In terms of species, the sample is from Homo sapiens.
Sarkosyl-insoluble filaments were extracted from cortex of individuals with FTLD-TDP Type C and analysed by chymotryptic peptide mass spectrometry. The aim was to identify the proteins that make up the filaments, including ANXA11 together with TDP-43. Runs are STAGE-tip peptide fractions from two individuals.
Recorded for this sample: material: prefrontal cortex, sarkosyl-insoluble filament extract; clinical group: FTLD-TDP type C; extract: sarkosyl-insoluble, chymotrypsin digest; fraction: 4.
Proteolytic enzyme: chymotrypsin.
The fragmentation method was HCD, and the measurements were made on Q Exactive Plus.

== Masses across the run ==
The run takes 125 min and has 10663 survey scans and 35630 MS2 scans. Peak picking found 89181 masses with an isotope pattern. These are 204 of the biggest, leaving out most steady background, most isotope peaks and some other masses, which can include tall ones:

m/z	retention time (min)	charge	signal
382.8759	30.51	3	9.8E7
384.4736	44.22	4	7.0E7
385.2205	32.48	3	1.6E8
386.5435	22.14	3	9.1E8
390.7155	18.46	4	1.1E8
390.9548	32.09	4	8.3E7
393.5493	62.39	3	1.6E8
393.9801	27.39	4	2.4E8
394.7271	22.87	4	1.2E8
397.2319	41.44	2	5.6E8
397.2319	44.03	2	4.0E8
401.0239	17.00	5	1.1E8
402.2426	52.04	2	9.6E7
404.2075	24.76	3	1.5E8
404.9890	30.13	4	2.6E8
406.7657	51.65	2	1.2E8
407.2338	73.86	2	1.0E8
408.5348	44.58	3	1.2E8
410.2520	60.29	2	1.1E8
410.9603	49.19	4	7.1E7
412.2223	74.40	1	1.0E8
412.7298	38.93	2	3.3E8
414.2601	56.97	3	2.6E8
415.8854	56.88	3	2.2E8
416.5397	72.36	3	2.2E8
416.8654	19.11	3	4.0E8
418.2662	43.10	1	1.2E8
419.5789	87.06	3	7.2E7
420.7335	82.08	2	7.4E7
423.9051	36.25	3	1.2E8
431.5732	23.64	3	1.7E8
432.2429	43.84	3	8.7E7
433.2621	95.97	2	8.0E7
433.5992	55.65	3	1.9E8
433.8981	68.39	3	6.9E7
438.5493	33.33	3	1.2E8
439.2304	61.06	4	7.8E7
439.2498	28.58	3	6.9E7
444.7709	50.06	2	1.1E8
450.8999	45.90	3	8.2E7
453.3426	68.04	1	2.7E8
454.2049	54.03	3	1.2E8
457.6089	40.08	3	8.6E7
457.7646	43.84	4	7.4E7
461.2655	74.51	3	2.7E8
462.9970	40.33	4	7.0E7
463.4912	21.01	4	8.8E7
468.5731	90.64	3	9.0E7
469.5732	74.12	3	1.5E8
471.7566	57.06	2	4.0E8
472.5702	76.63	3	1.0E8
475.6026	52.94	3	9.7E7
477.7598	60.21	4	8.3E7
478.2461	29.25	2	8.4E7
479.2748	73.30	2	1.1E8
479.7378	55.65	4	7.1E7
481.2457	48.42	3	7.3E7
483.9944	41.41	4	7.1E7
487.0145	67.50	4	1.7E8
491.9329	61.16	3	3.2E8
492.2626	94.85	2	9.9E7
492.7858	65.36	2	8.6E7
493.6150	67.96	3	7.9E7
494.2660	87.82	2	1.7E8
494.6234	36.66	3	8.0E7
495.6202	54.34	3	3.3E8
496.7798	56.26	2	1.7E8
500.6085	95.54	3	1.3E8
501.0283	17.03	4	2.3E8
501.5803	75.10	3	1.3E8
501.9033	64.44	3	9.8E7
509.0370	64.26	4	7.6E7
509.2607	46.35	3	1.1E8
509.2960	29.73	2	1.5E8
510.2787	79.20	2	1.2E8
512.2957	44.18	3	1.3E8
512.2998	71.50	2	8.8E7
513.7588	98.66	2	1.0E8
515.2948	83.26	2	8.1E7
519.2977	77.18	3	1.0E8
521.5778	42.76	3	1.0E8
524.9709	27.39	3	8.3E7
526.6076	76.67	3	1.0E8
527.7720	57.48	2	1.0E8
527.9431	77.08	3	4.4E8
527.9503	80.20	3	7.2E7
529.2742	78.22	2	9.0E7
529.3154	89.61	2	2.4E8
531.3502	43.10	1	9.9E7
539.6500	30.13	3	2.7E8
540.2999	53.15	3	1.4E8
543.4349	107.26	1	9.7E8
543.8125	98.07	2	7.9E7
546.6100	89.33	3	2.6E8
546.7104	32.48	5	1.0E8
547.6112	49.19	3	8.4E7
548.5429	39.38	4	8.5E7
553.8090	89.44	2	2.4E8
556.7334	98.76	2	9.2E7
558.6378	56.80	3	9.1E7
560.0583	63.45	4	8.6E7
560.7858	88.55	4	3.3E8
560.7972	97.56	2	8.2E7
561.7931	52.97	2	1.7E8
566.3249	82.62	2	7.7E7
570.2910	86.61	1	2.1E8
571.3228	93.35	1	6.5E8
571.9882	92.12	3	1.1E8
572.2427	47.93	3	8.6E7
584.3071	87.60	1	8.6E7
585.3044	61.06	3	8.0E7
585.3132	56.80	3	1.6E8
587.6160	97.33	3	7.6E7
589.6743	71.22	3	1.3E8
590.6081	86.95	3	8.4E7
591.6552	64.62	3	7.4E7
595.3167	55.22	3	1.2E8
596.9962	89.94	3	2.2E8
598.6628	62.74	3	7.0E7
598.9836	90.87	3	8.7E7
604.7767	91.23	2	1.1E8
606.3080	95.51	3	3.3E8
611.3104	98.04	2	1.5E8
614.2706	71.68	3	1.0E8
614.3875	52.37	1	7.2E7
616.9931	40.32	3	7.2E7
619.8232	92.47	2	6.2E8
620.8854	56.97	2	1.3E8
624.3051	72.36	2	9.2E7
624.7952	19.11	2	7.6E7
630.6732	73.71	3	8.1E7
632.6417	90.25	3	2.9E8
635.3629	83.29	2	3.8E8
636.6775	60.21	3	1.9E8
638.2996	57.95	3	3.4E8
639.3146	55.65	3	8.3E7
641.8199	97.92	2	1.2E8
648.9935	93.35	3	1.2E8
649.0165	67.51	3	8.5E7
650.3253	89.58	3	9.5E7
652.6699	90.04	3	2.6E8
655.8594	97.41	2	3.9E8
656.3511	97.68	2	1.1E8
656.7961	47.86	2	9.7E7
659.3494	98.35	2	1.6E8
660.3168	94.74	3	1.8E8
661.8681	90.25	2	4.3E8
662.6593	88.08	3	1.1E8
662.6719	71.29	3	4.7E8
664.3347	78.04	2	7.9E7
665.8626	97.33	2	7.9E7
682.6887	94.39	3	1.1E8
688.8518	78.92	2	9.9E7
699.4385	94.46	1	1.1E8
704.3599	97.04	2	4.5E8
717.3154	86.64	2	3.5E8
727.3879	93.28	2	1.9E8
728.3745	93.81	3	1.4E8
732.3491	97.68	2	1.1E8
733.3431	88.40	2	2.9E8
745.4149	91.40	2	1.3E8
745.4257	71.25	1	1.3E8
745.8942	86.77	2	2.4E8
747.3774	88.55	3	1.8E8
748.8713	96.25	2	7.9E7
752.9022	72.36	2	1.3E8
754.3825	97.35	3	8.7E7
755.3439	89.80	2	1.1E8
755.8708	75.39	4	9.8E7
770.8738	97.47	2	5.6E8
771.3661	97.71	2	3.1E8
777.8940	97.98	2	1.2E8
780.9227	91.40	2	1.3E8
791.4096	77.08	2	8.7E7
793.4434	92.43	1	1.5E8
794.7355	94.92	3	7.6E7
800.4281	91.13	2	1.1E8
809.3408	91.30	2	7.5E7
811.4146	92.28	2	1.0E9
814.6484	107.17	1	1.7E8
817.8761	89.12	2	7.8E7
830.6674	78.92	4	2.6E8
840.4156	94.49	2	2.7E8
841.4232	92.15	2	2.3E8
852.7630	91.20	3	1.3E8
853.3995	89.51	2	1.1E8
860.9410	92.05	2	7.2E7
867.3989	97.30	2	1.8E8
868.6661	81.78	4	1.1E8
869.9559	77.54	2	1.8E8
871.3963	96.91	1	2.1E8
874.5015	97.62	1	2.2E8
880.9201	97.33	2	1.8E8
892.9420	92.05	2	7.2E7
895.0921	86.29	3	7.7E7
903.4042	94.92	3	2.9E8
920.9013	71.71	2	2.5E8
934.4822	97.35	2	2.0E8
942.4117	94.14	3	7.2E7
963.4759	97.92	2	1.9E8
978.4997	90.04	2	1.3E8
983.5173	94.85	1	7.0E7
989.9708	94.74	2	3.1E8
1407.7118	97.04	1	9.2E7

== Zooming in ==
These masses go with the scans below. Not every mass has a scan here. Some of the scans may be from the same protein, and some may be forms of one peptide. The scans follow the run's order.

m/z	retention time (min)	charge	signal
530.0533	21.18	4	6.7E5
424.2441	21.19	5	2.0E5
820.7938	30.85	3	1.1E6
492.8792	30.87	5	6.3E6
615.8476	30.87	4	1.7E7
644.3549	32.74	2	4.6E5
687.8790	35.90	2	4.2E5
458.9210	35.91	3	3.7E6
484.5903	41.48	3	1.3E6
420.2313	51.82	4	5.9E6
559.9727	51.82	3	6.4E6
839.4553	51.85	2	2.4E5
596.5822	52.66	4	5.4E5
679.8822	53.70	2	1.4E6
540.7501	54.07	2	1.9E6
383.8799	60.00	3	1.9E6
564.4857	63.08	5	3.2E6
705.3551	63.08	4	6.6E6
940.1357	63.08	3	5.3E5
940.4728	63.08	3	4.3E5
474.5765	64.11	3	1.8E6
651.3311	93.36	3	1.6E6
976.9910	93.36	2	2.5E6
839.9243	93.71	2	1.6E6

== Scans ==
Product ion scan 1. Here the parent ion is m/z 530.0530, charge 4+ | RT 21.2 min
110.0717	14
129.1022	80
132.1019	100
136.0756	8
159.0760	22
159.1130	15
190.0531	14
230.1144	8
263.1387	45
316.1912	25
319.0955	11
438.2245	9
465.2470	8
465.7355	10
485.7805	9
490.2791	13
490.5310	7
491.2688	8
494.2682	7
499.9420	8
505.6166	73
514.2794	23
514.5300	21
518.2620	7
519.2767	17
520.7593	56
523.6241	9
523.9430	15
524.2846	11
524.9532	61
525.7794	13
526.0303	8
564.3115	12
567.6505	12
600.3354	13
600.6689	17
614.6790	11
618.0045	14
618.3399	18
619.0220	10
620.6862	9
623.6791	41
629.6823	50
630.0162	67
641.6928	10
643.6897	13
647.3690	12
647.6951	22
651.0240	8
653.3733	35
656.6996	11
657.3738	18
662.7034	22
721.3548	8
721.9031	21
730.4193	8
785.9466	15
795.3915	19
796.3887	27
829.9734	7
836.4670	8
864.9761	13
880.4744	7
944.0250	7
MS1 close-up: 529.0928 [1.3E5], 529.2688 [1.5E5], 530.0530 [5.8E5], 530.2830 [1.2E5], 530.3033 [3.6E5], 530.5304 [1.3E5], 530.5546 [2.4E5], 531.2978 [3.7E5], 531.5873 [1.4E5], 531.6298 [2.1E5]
Candidates, best first:
1. KDQQEGKKGKTTIKTGASVL (prob. 0.90)
Identified fragments:
- y1, 132.1019
- b10^2+, 564.3115
- b13^2+, 721.9031
- b14^2+, 785.9466
- b15^2+, 836.4670
- b16^2+, 864.9761
- b17^3+, 600.6689
- b18^2+, 944.0250
- b18^3+, 629.6823
- b19^3+, 662.7034
- b7-H2O, 796.3887
- internal TGA, 230.1144
- b18^3+ isotope, 630.0162

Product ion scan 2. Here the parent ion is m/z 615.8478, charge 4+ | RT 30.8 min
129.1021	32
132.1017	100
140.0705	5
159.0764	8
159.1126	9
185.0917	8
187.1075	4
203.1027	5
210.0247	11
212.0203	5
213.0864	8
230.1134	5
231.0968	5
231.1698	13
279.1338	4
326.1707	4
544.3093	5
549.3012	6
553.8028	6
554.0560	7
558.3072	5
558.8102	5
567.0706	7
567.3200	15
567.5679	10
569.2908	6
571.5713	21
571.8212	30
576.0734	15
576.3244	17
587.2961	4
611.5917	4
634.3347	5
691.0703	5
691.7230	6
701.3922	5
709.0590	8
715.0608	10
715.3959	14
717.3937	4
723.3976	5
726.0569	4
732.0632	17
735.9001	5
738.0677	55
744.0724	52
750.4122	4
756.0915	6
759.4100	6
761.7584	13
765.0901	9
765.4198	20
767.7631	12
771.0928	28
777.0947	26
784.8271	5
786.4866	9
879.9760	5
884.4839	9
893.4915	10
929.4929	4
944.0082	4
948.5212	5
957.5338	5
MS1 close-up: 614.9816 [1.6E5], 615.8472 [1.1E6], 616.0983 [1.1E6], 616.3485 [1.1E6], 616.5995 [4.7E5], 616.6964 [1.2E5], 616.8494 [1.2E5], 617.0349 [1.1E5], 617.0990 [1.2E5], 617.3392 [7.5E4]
Relative to scan 1, the neutral mass is about 343.18 Da heavier. The peaks in common include that scan's y1. Shifted by that mass, divided by the ion's charge: that scan's b10^2+ to 735.9001 (b13^2+ here), b13^2+ to 893.4915 (b16^2+ here), b14^2+ to 957.5338 (b17^2+ here), b17^3+ to 715.0608 (b20^3+ here), b18^3+ to 744.0724 (b21^3+ here).
Candidates, best first:
1. ETLKDQQEGKKGKTTIKTGASVL (prob. 0.90)
Identified fragments:
- y1, 132.1017
- y2, 231.1698
- b2, 231.0968
- b13^2+, 735.9001
- b16^2+, 893.4915
- b17^2+, 957.5338
- b20^3+, 715.0608
- b21^3+, 744.0724
- b22^3+, 777.0947
- b2-H2O, 213.0864
- b3-H2O, 326.1707
- b5-H2O, 569.2908
- b11-H2O^2+, 634.3347
- b16-H2O^2+, 884.4839
- b17-H2O^2+, 948.5212
- a2, 203.1027
- p-NH3^4+, 611.5917
- internal TGA, 230.1134
- b20^3+ isotope, 715.3959

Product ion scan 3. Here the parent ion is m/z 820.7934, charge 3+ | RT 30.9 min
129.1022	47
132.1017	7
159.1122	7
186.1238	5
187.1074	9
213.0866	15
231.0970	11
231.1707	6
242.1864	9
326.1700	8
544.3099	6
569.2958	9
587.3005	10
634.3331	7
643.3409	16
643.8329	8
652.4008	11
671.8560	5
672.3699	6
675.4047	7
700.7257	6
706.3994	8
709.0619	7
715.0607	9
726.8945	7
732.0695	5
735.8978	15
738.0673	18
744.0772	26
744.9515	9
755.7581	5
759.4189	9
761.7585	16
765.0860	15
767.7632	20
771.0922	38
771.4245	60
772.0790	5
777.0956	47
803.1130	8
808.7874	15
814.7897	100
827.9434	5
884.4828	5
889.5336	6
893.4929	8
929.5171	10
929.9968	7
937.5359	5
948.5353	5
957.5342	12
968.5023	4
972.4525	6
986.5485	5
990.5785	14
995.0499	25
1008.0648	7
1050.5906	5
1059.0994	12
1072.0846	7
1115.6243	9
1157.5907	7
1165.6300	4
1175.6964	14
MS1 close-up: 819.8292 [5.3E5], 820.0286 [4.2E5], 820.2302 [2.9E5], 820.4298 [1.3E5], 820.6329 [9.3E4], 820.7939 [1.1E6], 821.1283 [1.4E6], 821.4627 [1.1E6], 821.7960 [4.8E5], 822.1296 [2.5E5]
The same neutral mass as scan 2, at another charge and at about the same time. Recurring here: that scan's b2, b13^2+, b16^2+, b17^2+, y1 and y2.
Candidates, best first:
1. ETLKDQQEGKKGKTTIKTGASVL (prob. 0.99)
Identified fragments:
- y1, 132.1017
- y2, 231.1707
- y7, 675.4047
- y9, 889.5336
- y10, 990.5785
- y12, 1175.6964
- y13^2+, 652.4008
- y15^2+, 744.9515
- y18^2+, 937.5359
- y19^2+, 995.0499
- y20^2+, 1059.0994
- y20^3+, 706.3994
- b2, 231.0970
- b5, 587.3005
- b8, 972.4525
- b10, 1157.5907
- b11^2+, 643.3409
- b12^2+, 671.8560
- b13^2+, 735.8978
- b16^2+, 893.4929
- b17^2+, 957.5342
- b18^2+, 1008.0648
- b20^2+, 1072.0846
- y19-NH3^2+, 986.5485
- y20-NH3^2+, 1050.5906
- b2-H2O, 213.0866
- b3-H2O, 326.1700
- b5-H2O, 569.2958
- b11-H2O^2+, 634.3331
- b13-H2O^2+, 726.8945
- b15-H2O^2+, 827.9434
- b16-H2O^2+, 884.4828
- b17-H2O^2+, 948.5353
- p-H2O^3+, 814.7897
- internal SV-CO, 159.1122
- internal GK, 186.1238
- internal SV, 187.1074
- internal LK, 242.1864

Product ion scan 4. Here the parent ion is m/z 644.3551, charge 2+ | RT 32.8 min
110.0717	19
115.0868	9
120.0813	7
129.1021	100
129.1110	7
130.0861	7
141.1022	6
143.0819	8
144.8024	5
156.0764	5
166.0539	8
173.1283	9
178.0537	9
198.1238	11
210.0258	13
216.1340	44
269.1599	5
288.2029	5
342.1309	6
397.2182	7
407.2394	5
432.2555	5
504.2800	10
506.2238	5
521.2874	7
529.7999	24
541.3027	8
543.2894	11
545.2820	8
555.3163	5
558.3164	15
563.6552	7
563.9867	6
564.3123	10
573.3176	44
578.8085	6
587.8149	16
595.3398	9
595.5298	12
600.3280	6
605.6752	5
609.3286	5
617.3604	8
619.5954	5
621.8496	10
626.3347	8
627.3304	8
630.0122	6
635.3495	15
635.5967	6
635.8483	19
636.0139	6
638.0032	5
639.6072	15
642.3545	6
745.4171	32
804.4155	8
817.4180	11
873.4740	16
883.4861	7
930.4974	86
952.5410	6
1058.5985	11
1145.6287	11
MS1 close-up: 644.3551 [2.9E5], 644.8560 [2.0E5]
Candidates, best first:
1. AASKGQGALSERL (prob. 0.99)
Identified fragments:
- y2, 288.2029
- y4, 504.2800
- y5, 617.3604
- y7, 745.4171
- y8, 873.4740
- y9, 930.4974
- y10, 1058.5985
- y10^2+, 529.7999
- y11, 1145.6287
- y11^2+, 573.3176
- b2, 143.0819
- b6, 543.2894
- b12^2+, 578.8085
- y5-NH3, 600.3280
- y10-NH3^2+, 521.2874
- y11-H2O^2+, 564.3123
- b5-H2O, 397.2182
- a2, 115.0868
- p-H2O^2+, 635.3495
- p-NH3^2+, 635.8483
- internal SK-H2O, 198.1238
- internal SK, 216.1340

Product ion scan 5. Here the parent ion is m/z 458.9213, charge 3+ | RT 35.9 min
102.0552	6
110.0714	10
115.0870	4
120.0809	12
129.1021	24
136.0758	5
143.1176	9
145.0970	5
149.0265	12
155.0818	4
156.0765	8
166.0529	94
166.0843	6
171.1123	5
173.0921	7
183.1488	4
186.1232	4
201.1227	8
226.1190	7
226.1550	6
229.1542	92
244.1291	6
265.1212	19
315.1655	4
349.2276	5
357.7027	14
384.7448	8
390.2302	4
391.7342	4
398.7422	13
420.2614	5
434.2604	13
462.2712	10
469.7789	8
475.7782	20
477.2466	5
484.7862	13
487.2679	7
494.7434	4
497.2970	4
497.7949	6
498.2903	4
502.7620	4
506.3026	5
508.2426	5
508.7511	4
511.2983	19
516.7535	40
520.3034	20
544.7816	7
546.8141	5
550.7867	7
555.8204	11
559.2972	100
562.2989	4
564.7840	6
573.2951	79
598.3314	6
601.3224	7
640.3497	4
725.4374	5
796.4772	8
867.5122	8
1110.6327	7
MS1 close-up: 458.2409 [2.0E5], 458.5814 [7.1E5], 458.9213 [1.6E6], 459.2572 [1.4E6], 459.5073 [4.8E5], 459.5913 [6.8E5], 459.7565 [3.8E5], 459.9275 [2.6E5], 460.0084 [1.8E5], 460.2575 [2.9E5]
Candidates, best first:
1. GKRGLNVAATAAVM[Oxidation] (prob. 0.99)
Identified fragments:
- y1, 166.0529
- y2, 265.1212
- y5, 508.2426
- b2, 186.1232
- b7, 725.4374
- b8, 796.4772
- b8^2+, 398.7422
- b9, 867.5122
- b9^2+, 434.2604
- b10^2+, 484.7862
- b11^2+, 520.3034
- b12, 1110.6327
- b12^2+, 555.8204
- y1-CH4SO, 102.0552
- y2-CH4SO, 201.1227
- b8-NH3^2+, 390.2302
- b10-H2O^2+, 475.7782
- b11-H2O^2+, 511.2983
- b12-H2O^2+, 546.8141
- internal AAT-H2O, 226.1190
- internal AAT, 244.1291
- internal AATA, 315.1655

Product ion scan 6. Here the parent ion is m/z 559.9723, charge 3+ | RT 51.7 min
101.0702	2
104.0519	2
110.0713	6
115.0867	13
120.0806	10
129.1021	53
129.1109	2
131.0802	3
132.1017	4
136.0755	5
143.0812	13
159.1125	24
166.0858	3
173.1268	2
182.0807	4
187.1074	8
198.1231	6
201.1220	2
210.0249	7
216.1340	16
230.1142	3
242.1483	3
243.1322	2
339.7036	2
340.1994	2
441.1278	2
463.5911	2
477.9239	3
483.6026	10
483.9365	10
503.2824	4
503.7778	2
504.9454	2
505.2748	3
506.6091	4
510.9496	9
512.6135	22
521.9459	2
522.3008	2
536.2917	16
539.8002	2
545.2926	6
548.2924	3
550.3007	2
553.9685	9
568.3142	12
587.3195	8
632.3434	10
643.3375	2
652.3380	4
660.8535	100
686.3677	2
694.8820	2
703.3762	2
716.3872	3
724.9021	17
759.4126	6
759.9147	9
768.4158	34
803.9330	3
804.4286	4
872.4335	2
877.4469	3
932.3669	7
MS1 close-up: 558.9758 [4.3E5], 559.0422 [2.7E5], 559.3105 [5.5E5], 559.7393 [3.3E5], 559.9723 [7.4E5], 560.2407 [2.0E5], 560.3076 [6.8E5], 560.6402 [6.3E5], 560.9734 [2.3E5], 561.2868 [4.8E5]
Relative to scan 4, this peptide measures about 390.20 Da heavier. Recurring here: that scan's b2. Moved by the same mass, divided by the ion's charge: that scan's y10^2+ to 724.9021 (y13^2+ here), y11^2+ to 768.4158 (y14^2+ here).
Candidates, best first:
1. AASKGQGALSERLRSF (prob. 0.99)
Identified fragments:
- y1, 166.0858
- y4, 522.3008
- y5^2+, 339.7036
- y9^2+, 539.8002
- y10^2+, 568.3142
- y11^2+, 632.3434
- y12^2+, 660.8535
- y13^2+, 724.9021
- y13^3+, 483.6026
- y14^2+, 768.4158
- y14^3+, 512.6135
- y15^2+, 803.9330
- y15^3+, 536.2917
- b2, 143.0812
- b3, 230.1142
- y4-NH3, 505.2748
- y7-NH3, 877.4469
- y12-NH3^2+, 652.3380
- y13-NH3^2+, 716.3872
- y14-H2O^2+, 759.4126
- b4-H2O, 340.1994
- a2, 115.0867
- p-H2O^3+, 553.9685
- internal LS-CO, 173.1268
- internal SK-H2O, 198.1231
- internal LS, 201.1220
- internal SK, 216.1340
- internal GAL, 242.1483
- imm Q, 101.0702
- imm F, 120.0806
- y13^3+ isotope, 483.9365
- y14-H2O^2+ isotope, 759.9147
- y15^2+ isotope, 804.4286

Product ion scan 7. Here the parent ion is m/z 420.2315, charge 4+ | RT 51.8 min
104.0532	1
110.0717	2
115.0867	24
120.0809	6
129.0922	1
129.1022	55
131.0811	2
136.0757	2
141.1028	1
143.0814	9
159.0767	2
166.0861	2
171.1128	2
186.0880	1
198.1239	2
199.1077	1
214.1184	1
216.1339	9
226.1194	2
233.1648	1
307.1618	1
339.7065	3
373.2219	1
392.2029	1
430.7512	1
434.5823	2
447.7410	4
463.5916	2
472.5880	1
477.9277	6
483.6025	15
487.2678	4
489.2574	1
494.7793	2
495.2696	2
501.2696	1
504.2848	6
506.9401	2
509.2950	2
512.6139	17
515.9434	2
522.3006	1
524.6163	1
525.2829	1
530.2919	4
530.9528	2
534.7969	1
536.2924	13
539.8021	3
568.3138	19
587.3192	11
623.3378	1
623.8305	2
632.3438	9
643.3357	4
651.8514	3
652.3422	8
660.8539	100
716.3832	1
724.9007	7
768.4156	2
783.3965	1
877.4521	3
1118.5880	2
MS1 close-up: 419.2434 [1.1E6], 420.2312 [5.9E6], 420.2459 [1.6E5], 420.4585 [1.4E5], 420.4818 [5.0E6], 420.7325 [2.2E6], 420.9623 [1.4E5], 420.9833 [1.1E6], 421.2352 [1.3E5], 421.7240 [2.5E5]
The same neutral mass as scan 6, in a different charge state and at about the same time. Recurring here: that scan's y10^2+, y11^2+, y12^2+, y13^2+, y13^3+, y14^2+, y14^3+ and y15^3+.
Candidates, best first:
1. AASKGQGALSERLRSF (prob. 0.99)
Identified fragments:
- y1, 166.0861
- y4, 522.3006
- y5^2+, 339.7065
- y7^2+, 447.7410
- y8^2+, 504.2848
- y9^2+, 539.8021
- y10^2+, 568.3138
- y11^2+, 632.3438
- y12^2+, 660.8539
- y13^2+, 724.9007
- y13^3+, 483.6025
- y14^2+, 768.4156
- y14^3+, 512.6139
- y15^3+, 536.2924
- b2, 143.0814
- y7-NH3, 877.4521
- y10-NH3, 1118.5880
- y11-H2O^2+, 623.3378
- y11-NH3^2+, 623.8305
- y12-H2O^2+, 651.8514
- y12-NH3^2+, 652.3422
- y13-NH3^2+, 716.3832
- b6-H2O, 525.2829
- a2, 115.0867
- internal AS-CO, 131.0811
- internal AS, 159.0767
- internal GQ, 186.0880
- internal SK-H2O, 198.1239
- internal SK, 216.1339
- imm F, 120.0809

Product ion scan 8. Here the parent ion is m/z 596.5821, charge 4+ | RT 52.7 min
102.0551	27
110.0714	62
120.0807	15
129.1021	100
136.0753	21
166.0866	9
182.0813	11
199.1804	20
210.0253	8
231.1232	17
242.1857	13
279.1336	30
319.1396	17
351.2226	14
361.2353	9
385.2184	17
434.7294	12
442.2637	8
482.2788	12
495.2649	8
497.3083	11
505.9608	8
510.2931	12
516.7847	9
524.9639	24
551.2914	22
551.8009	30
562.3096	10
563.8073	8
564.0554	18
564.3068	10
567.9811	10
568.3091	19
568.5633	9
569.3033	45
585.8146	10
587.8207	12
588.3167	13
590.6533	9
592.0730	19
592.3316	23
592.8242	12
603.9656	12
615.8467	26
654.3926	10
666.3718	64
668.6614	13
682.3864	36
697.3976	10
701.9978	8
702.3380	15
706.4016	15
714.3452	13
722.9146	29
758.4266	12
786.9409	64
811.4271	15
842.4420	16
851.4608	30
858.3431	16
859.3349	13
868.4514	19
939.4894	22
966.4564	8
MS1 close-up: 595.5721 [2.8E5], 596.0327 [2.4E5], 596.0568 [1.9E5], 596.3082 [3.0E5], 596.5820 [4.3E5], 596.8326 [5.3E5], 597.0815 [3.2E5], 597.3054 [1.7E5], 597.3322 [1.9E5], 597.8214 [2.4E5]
Candidates, best first:
1. RVEPSLEGALTKGSQEERRKL (prob. 0.99)
Identified fragments:
- y5^2+, 351.2226
- y9^2+, 551.8009
- y10^2+, 615.8467
- y11^2+, 666.3718
- y12^2+, 722.9146
- y13^2+, 758.4266
- y13^3+, 505.9608
- y14^2+, 786.9409
- y14^3+, 524.9639
- y15^2+, 851.4608
- y15^3+, 567.9811
- b3, 385.2184
- b5, 569.3033
- b6, 682.3864
- b7, 811.4271
- b8, 868.4514
- b8^2+, 434.7294
- b9, 939.4894
- y2-H2O, 242.1857
- b2-NH3^2+, 120.0807
- b5-H2O, 551.2914
- b11-H2O^2+, 568.3091
- a6, 654.3926
- p-H2O^4+, 592.0730
- p-NH3^4+, 592.3316
- imm E, 102.0551

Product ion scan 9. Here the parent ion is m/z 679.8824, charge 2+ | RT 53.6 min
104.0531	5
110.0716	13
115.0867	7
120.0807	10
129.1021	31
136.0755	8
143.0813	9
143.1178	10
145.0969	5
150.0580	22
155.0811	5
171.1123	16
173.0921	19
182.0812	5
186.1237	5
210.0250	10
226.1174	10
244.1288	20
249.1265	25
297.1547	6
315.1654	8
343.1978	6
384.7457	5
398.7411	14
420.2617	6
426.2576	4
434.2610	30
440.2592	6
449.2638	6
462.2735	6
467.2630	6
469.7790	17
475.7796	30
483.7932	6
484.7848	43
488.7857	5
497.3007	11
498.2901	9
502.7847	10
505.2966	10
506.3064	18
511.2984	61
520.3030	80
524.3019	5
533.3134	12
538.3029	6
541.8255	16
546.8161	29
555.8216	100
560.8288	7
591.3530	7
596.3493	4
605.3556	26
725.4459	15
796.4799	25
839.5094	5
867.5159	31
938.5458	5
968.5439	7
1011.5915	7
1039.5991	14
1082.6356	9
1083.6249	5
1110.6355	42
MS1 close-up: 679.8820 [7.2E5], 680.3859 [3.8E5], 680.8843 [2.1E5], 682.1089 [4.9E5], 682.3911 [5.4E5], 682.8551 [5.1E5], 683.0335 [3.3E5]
Compared with scan 5, this peptide measures about 15.99 Da lighter. The peaks in common include scan 5's b8, b8^2+, b9, b9^2+, b10^2+, b11^2+, b12 and b12^2+. Shifted by that mass: that scan's y1 to 150.0580, y2 to 249.1265.
Candidates, best first:
1. GKRGLNVAATAAVM (prob. 0.99)
Identified fragments:
- y1, 150.0580
- y2, 249.1265
- b2, 186.1237
- b7, 725.4459
- b8, 796.4799
- b8^2+, 398.7411
- b9, 867.5159
- b9^2+, 434.2610
- b10^2+, 484.7848
- b11, 1039.5991
- b11^2+, 520.3030
- b12, 1110.6355
- b12^2+, 555.8216
- b13^2+, 605.3556
- b10-H2O^2+, 475.7796
- b11-H2O^2+, 511.2984
- b12-H2O^2+, 546.8161
- b13-H2O^2+, 596.3493
- a12, 1082.6356
- internal AA-CO, 115.0867
- internal AA, 143.0813
- internal GL-CO, 143.1178
- internal AT-CO, 145.0969
- internal AT-H2O, 155.0811
- internal GL, 171.1123
- internal AT, 173.0921
- internal AAT-H2O, 226.1174
- internal AAT, 244.1288
- internal AATA, 315.1654
- internal VAAT, 343.1978
- imm M, 104.0531

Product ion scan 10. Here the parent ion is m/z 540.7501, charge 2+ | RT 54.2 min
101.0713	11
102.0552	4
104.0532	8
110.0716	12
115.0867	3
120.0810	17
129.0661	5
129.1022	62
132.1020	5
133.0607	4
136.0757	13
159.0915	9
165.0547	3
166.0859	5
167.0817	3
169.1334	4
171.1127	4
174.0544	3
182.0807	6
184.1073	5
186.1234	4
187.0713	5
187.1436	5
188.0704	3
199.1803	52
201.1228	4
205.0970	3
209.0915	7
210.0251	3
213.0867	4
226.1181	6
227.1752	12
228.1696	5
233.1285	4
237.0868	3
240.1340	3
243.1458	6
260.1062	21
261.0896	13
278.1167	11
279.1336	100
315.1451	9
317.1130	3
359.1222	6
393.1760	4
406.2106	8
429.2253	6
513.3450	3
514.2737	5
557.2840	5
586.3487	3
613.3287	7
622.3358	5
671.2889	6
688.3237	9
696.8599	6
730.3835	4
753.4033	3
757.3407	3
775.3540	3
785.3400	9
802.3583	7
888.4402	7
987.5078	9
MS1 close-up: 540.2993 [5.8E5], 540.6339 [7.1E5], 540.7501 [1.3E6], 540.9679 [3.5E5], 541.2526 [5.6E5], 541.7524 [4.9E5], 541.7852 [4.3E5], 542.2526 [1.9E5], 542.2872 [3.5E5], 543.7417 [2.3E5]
Candidates, best first:
1. NKWQMNPY (prob. 0.95)
Identified fragments:
- y1, 182.0807
- y2, 279.1336
- y3, 393.1760
- b2, 243.1458
- b3, 429.2253
- b4, 557.2840
- b5, 688.3237
- b6, 802.3583
- b2-NH3, 226.1181
- b5-NH3, 671.2889
- b6-NH3, 785.3400
- imm Q, 101.0713
- imm M, 104.0532
- imm Y, 136.0757
- imm W, 159.0915

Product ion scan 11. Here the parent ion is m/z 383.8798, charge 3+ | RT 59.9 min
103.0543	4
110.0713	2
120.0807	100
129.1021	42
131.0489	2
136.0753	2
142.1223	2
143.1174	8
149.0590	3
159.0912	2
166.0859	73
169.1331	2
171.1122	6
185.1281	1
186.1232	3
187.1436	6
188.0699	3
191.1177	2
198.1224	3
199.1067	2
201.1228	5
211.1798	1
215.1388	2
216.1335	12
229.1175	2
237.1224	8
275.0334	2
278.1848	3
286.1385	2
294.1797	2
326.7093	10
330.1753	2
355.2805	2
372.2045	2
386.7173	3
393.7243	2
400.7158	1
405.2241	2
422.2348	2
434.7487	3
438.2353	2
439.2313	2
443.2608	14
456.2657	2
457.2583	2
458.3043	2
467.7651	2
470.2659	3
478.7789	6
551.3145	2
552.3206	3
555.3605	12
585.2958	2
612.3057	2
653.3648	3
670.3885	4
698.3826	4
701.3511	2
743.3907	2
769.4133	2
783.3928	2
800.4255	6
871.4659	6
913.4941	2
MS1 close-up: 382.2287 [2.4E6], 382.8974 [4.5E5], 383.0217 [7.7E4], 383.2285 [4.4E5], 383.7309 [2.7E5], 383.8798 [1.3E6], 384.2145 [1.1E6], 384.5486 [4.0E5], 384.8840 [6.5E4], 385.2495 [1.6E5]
Candidates, best first:
1. SKNGKDLGLAF (prob. 0.98)
Identified fragments:
- y1, 166.0859
- y2, 237.1224
- b2, 216.1335
- b3, 330.1753
- b7^2+, 372.2045
- b8, 800.4255
- b8^2+, 400.7158
- b9^2+, 457.2583
- b2-H2O, 198.1224
- b2-NH3, 199.1067
- b6-H2O, 612.3057
- b8-NH3, 783.3928
- internal LG-CO, 143.1174
- internal LG, 171.1122
- internal LA, 185.1281
- internal GK, 186.1232
- internal DL-CO, 201.1228
- internal DL, 229.1175
- internal DLG, 286.1385
- imm F, 120.0807

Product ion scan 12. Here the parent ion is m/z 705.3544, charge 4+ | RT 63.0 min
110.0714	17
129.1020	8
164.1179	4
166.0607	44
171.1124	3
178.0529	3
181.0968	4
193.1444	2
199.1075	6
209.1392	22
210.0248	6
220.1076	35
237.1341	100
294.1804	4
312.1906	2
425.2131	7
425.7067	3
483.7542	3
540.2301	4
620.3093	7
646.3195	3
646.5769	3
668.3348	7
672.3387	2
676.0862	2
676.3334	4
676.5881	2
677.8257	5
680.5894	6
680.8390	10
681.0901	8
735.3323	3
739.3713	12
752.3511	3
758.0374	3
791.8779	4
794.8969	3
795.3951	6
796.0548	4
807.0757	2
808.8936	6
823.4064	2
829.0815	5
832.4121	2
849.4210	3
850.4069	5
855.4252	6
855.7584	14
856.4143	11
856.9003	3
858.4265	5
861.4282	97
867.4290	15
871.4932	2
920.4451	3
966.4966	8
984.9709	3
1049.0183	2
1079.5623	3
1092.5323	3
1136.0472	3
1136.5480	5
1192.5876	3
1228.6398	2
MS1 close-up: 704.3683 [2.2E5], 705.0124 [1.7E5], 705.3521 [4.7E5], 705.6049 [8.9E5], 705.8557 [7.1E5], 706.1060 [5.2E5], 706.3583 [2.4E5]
Candidates, best first:
1. VHPTLSSKEKEIDDC[Carbamidomethyl]LVQAKDRSY (prob. 0.99)
Identified fragments:
- y3, 425.2131
- y5, 668.3348
- y6, 739.3713
- y7, 867.4290
- y8, 966.4966
- y8^2+, 483.7542
- y10^2+, 620.3093
- y11^2+, 677.8257
- y12^2+, 735.3323
- y13^2+, 791.8779
- y15^2+, 920.4451
- y16^2+, 984.9709
- y17^2+, 1049.0183
- y18^2+, 1092.5323
- y19^2+, 1136.0472
- y20^2+, 1192.5876
- y20^3+, 795.3951
- y21^3+, 829.0815
- y22^3+, 861.4282
- y22^4+, 646.3195
- y23^4+, 680.5894
- b2, 237.1341
- y7-H2O, 849.4210
- y7-NH3, 850.4069
- y7-NH3^2+, 425.7067
- a2, 209.1392
- internal PT-CO, 171.1124
- internal PT-H2O, 181.0968
- internal PT, 199.1075
- internal PTL-H2O, 294.1804
- internal PTL, 312.1906
- imm H, 110.0714
- y23^4+ isotope, 680.8390
- y23^4+ 2nd isotope, 681.0901
- y19^2+ isotope, 1136.5480

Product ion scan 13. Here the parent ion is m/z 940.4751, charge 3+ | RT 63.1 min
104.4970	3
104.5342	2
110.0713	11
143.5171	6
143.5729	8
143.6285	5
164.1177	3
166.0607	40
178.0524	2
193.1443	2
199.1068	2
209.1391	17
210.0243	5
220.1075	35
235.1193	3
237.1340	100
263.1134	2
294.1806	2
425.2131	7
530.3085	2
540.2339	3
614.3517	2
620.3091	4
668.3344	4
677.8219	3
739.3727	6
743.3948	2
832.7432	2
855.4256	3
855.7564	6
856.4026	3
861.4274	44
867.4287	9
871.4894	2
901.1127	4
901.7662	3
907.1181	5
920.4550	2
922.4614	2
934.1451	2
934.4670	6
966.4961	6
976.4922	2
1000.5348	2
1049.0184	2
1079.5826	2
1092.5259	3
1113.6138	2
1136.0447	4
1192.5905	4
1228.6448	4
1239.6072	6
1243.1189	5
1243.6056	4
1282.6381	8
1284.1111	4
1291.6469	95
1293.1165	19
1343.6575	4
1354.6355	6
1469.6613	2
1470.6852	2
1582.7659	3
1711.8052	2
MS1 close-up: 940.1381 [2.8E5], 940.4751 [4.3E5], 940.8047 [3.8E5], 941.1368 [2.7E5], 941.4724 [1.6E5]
Candidates, best first:
1. VHPTLSSKEKEIDDC[Carbamidomethyl]LVQAKDRSY picked at isotope +1 (prob. 0.99)
Identified fragments:
- y3, 425.2131
- y4, 540.2339
- y5, 668.3344
- y6, 739.3727
- y7, 867.4287
- y8, 966.4961
- y9, 1079.5826
- y10, 1239.6072
- y10^2+, 620.3091
- y11, 1354.6355
- y11^2+, 677.8219
- y12, 1469.6613
- y13, 1582.7659
- y14, 1711.8052
- y14^2+, 856.4026
- y15^2+, 920.4550
- y17^2+, 1049.0184
- y18^2+, 1092.5259
- y19^2+, 1136.0447
- y20^2+, 1192.5905
- y21^2+, 1243.1189
- y22^2+, 1291.6469
- y22^3+, 861.4274
- y23^3+, 907.1181
- b2, 237.1340
- b17^2+, 976.4922
- y22-H2O^2+, 1282.6381
- b5-H2O, 530.3085
- a2, 209.1391
- p-H2O^3+, 934.1451
- p-NH3^3+, 934.4670
- internal PT, 199.1068
- internal HP, 235.1193
- internal PTLSSK, 614.3517
- imm H, 110.0713

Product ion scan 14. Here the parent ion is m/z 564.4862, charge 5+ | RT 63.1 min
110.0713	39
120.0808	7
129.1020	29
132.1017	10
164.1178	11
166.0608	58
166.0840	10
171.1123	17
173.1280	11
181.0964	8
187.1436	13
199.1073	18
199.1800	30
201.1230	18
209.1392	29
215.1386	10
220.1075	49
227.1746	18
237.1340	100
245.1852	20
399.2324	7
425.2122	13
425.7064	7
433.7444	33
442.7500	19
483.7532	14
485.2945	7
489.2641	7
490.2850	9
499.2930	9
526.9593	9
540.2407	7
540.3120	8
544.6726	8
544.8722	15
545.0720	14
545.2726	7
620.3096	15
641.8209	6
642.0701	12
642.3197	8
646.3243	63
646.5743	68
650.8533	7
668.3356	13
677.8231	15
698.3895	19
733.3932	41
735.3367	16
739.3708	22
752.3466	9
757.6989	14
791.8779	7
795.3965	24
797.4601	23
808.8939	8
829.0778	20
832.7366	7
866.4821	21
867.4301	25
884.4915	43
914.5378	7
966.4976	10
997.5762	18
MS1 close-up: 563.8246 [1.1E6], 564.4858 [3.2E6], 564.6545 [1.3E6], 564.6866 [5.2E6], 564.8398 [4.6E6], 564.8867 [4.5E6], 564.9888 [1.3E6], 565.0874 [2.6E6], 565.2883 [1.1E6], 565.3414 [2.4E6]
Same neutral mass as scan 12, in a different charge state and at about the same time. The peaks in common include that scan's y8, y8^2+, y10^2+, y11^2+, y12^2+, y13^2+, y20^3+ and y21^3+.
Candidates, best first:
1. VHPTLSSKEKEIDDC[Carbamidomethyl]LVQAKDRSY (prob. 0.99)
Identified fragments:
- y3, 425.2122
- y4, 540.2407
- y5, 668.3356
- y6, 739.3708
- y7, 867.4301
- y8, 966.4976
- y8^2+, 483.7532
- y10^2+, 620.3096
- y11^2+, 677.8231
- y12^2+, 735.3367
- y13^2+, 791.8779
- y19^3+, 757.6989
- y20^3+, 795.3965
- y21^3+, 829.0778
- y23^5+, 544.6726
- b2, 237.1340
- y7-NH3^2+, 425.7064
- a2, 209.1392
- imm H, 110.0713
- y23^5+ isotope, 544.8722
- y23^5+ 2nd isotope, 545.0720
- y23^5+ 3rd isotope, 545.2726
Apparently also in the isolation window: ITQRAQVSLL (2+), giving y1 132.1017, b2 215.1386, y2 245.1852, b6 698.3895, b7 797.4601, b8 884.4915, y8 914.5378, b9 997.5762

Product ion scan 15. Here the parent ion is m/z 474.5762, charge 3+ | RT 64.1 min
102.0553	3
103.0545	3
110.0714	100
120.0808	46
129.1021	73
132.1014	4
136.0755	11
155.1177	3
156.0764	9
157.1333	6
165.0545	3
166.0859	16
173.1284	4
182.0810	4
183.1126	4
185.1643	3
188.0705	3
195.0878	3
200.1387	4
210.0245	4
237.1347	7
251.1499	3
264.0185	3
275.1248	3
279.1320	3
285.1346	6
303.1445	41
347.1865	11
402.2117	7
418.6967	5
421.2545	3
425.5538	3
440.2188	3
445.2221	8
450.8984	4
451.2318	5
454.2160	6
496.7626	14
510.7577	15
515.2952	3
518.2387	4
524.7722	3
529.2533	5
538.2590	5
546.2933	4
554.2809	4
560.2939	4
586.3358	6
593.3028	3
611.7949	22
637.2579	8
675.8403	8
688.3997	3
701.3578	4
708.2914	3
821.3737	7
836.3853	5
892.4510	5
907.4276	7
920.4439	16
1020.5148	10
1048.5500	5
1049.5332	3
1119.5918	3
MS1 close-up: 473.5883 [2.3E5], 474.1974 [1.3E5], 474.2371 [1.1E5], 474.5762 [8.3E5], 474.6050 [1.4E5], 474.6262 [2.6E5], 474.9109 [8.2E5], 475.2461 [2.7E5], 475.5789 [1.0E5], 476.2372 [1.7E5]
Candidates, best first:
1. AKDRSYDALVHF (prob. 0.99)
Identified fragments:
- y1, 166.0859
- y2, 303.1445
- y3, 402.2117
- y4, 515.2952
- y5, 586.3358
- y6, 701.3578
- y9^2+, 554.2809
- y10^2+, 611.7949
- y11^2+, 675.8403
- y11^3+, 450.8984
- b2, 200.1387
- b7, 836.3853
- b7^2+, 418.6967
- b8, 907.4276
- b8^2+, 454.2160
- b9, 1020.5148
- b9^2+, 510.7577
- b10, 1119.5918
- b10^2+, 560.2939
- y2-H2O, 285.1346
- b2-NH3, 183.1126
- internal VH, 237.1347
- internal ALVH, 421.2545
- imm H, 110.0714
- imm F, 120.0808
- imm Y, 136.0755
- y11^3+ isotope, 451.2318

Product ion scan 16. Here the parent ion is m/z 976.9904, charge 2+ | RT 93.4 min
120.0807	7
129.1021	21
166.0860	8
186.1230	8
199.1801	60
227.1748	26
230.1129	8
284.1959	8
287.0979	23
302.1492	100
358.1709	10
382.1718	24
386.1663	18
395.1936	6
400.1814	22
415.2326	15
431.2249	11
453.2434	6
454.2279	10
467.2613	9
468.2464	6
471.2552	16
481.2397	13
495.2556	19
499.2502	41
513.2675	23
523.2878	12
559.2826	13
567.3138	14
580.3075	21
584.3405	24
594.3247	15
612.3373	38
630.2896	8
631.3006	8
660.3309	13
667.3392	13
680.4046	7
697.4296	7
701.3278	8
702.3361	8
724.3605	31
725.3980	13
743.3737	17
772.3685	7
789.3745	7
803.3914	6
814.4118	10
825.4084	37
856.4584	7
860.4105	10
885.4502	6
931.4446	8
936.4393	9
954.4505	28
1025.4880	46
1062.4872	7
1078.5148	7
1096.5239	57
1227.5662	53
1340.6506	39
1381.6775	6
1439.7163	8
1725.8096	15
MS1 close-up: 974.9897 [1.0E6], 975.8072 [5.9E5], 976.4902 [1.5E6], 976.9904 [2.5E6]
Candidates, best first:
1. ILGGGDVLMAAETGSGKTGAF picked at isotope +1 (prob. 0.99)
Identified fragments:
- y1, 166.0860
- y4, 395.1936
- y5, 523.2878
- y6, 580.3075
- y7, 667.3392
- y8, 724.3605
- y9, 825.4084
- y10, 954.4505
- y11, 1025.4880
- y12, 1096.5239
- y13, 1227.5662
- y14, 1340.6506
- y15, 1439.7163
- y19, 1725.8096
- b2, 227.1748
- b3, 284.1959
- b6, 513.2675
- b7, 612.3373
- b9, 856.4584
- y10-H2O, 936.4393
- y12-H2O, 1078.5148
- b6-H2O, 495.2556
- b7-H2O, 594.3247
- a2, 199.1801
- a7, 584.3405
- internal GK, 186.1230
- internal TGA, 230.1129
- internal GGGD, 287.0979
- imm F, 120.0807

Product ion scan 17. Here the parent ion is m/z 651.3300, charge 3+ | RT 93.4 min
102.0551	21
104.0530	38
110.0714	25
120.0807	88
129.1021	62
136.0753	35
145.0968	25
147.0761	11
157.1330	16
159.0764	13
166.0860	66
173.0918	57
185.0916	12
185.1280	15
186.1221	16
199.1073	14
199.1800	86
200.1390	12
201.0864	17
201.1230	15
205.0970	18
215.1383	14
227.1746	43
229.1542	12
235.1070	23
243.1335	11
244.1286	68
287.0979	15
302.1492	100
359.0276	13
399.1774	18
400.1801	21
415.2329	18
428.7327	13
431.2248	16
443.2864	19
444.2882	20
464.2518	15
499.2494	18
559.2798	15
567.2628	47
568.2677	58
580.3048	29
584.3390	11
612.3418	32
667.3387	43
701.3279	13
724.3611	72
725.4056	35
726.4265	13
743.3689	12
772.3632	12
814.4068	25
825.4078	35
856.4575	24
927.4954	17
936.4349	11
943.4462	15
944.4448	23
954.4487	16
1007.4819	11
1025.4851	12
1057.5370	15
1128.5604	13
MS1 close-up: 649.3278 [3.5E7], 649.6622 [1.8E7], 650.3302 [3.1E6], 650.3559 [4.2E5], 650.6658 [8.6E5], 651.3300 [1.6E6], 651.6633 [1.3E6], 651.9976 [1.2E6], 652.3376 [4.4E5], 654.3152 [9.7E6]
Candidates, best first:
1. ILGGGDVLMAAETGSGKTGAF (prob. 0.99)
Identified fragments:
- y1, 166.0860
- y6, 580.3048
- y7, 667.3387
- y8, 724.3611
- y9, 825.4078
- y10, 954.4487
- y11, 1025.4851
- b2, 227.1746
- b9, 856.4575
- b10, 927.4954
- y10-H2O, 936.4349
- y11-H2O, 1007.4819
- a2, 199.1800
- internal GGGD, 287.0979
- internal VLMA, 415.2329
- imm E, 102.0551
- imm M, 104.0530
- imm F, 120.0807

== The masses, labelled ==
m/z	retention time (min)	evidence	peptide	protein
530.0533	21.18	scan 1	KDQQEGKKGKTTIKTGASVL	DDX1
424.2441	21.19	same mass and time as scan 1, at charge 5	KDQQEGKKGKTTIKTGASVL	DDX1
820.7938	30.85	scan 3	ETLKDQQEGKKGKTTIKTGASVL	DDX1
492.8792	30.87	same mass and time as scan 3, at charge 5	ETLKDQQEGKKGKTTIKTGASVL	DDX1
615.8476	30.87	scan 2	ETLKDQQEGKKGKTTIKTGASVL	DDX1
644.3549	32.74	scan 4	AASKGQGALSERL	REEP1
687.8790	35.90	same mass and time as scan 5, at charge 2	GKRGLNVAATAAVM[Oxidation]	REEP1
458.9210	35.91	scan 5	GKRGLNVAATAAVM[Oxidation]	REEP1
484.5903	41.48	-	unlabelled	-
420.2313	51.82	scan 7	AASKGQGALSERLRSF	REEP1
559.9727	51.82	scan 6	AASKGQGALSERLRSF	REEP1
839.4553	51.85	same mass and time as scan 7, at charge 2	AASKGQGALSERLRSF	REEP1
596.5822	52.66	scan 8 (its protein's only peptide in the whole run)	RVEPSLEGALTKGSQEERRKL	ERMN (rests on one peptide)
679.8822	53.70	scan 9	GKRGLNVAATAAVM	REEP1
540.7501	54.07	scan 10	NKWQMNPY	DDX1
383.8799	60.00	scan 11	SKNGKDLGLAF	DDX1
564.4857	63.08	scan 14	VHPTLSSKEKEIDDC[Carbamidomethyl]LVQAKDRSY	REEP1
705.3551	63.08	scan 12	VHPTLSSKEKEIDDC[Carbamidomethyl]LVQAKDRSY	REEP1
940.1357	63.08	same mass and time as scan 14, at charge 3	VHPTLSSKEKEIDDC[Carbamidomethyl]LVQAKDRSY	REEP1
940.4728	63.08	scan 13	VHPTLSSKEKEIDDC[Carbamidomethyl]LVQAKDRSY picked at isotope +1	REEP1
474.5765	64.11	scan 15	AKDRSYDALVHF	REEP1
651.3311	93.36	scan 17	ILGGGDVLMAAETGSGKTGAF	DDX1
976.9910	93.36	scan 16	ILGGGDVLMAAETGSGKTGAF picked at isotope +1	DDX1
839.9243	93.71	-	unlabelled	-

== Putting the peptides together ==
- Scans 1, 2, 3, 10, 11, 16 and 17: 5 peptides of ATP-dependent RNA helicase DDX1 (DDX1, Q92499). These scans cover residues 36-56, 66-96 and 206-216 of its 740 residues.
- Scans 4, 5, 6, 7, 9, 12, 13, 14 and 15: 5 peptides of Receptor expression-enhancing protein 1 (REEP1, Q9H902). These scans cover residues 92-151 of its 201 residues.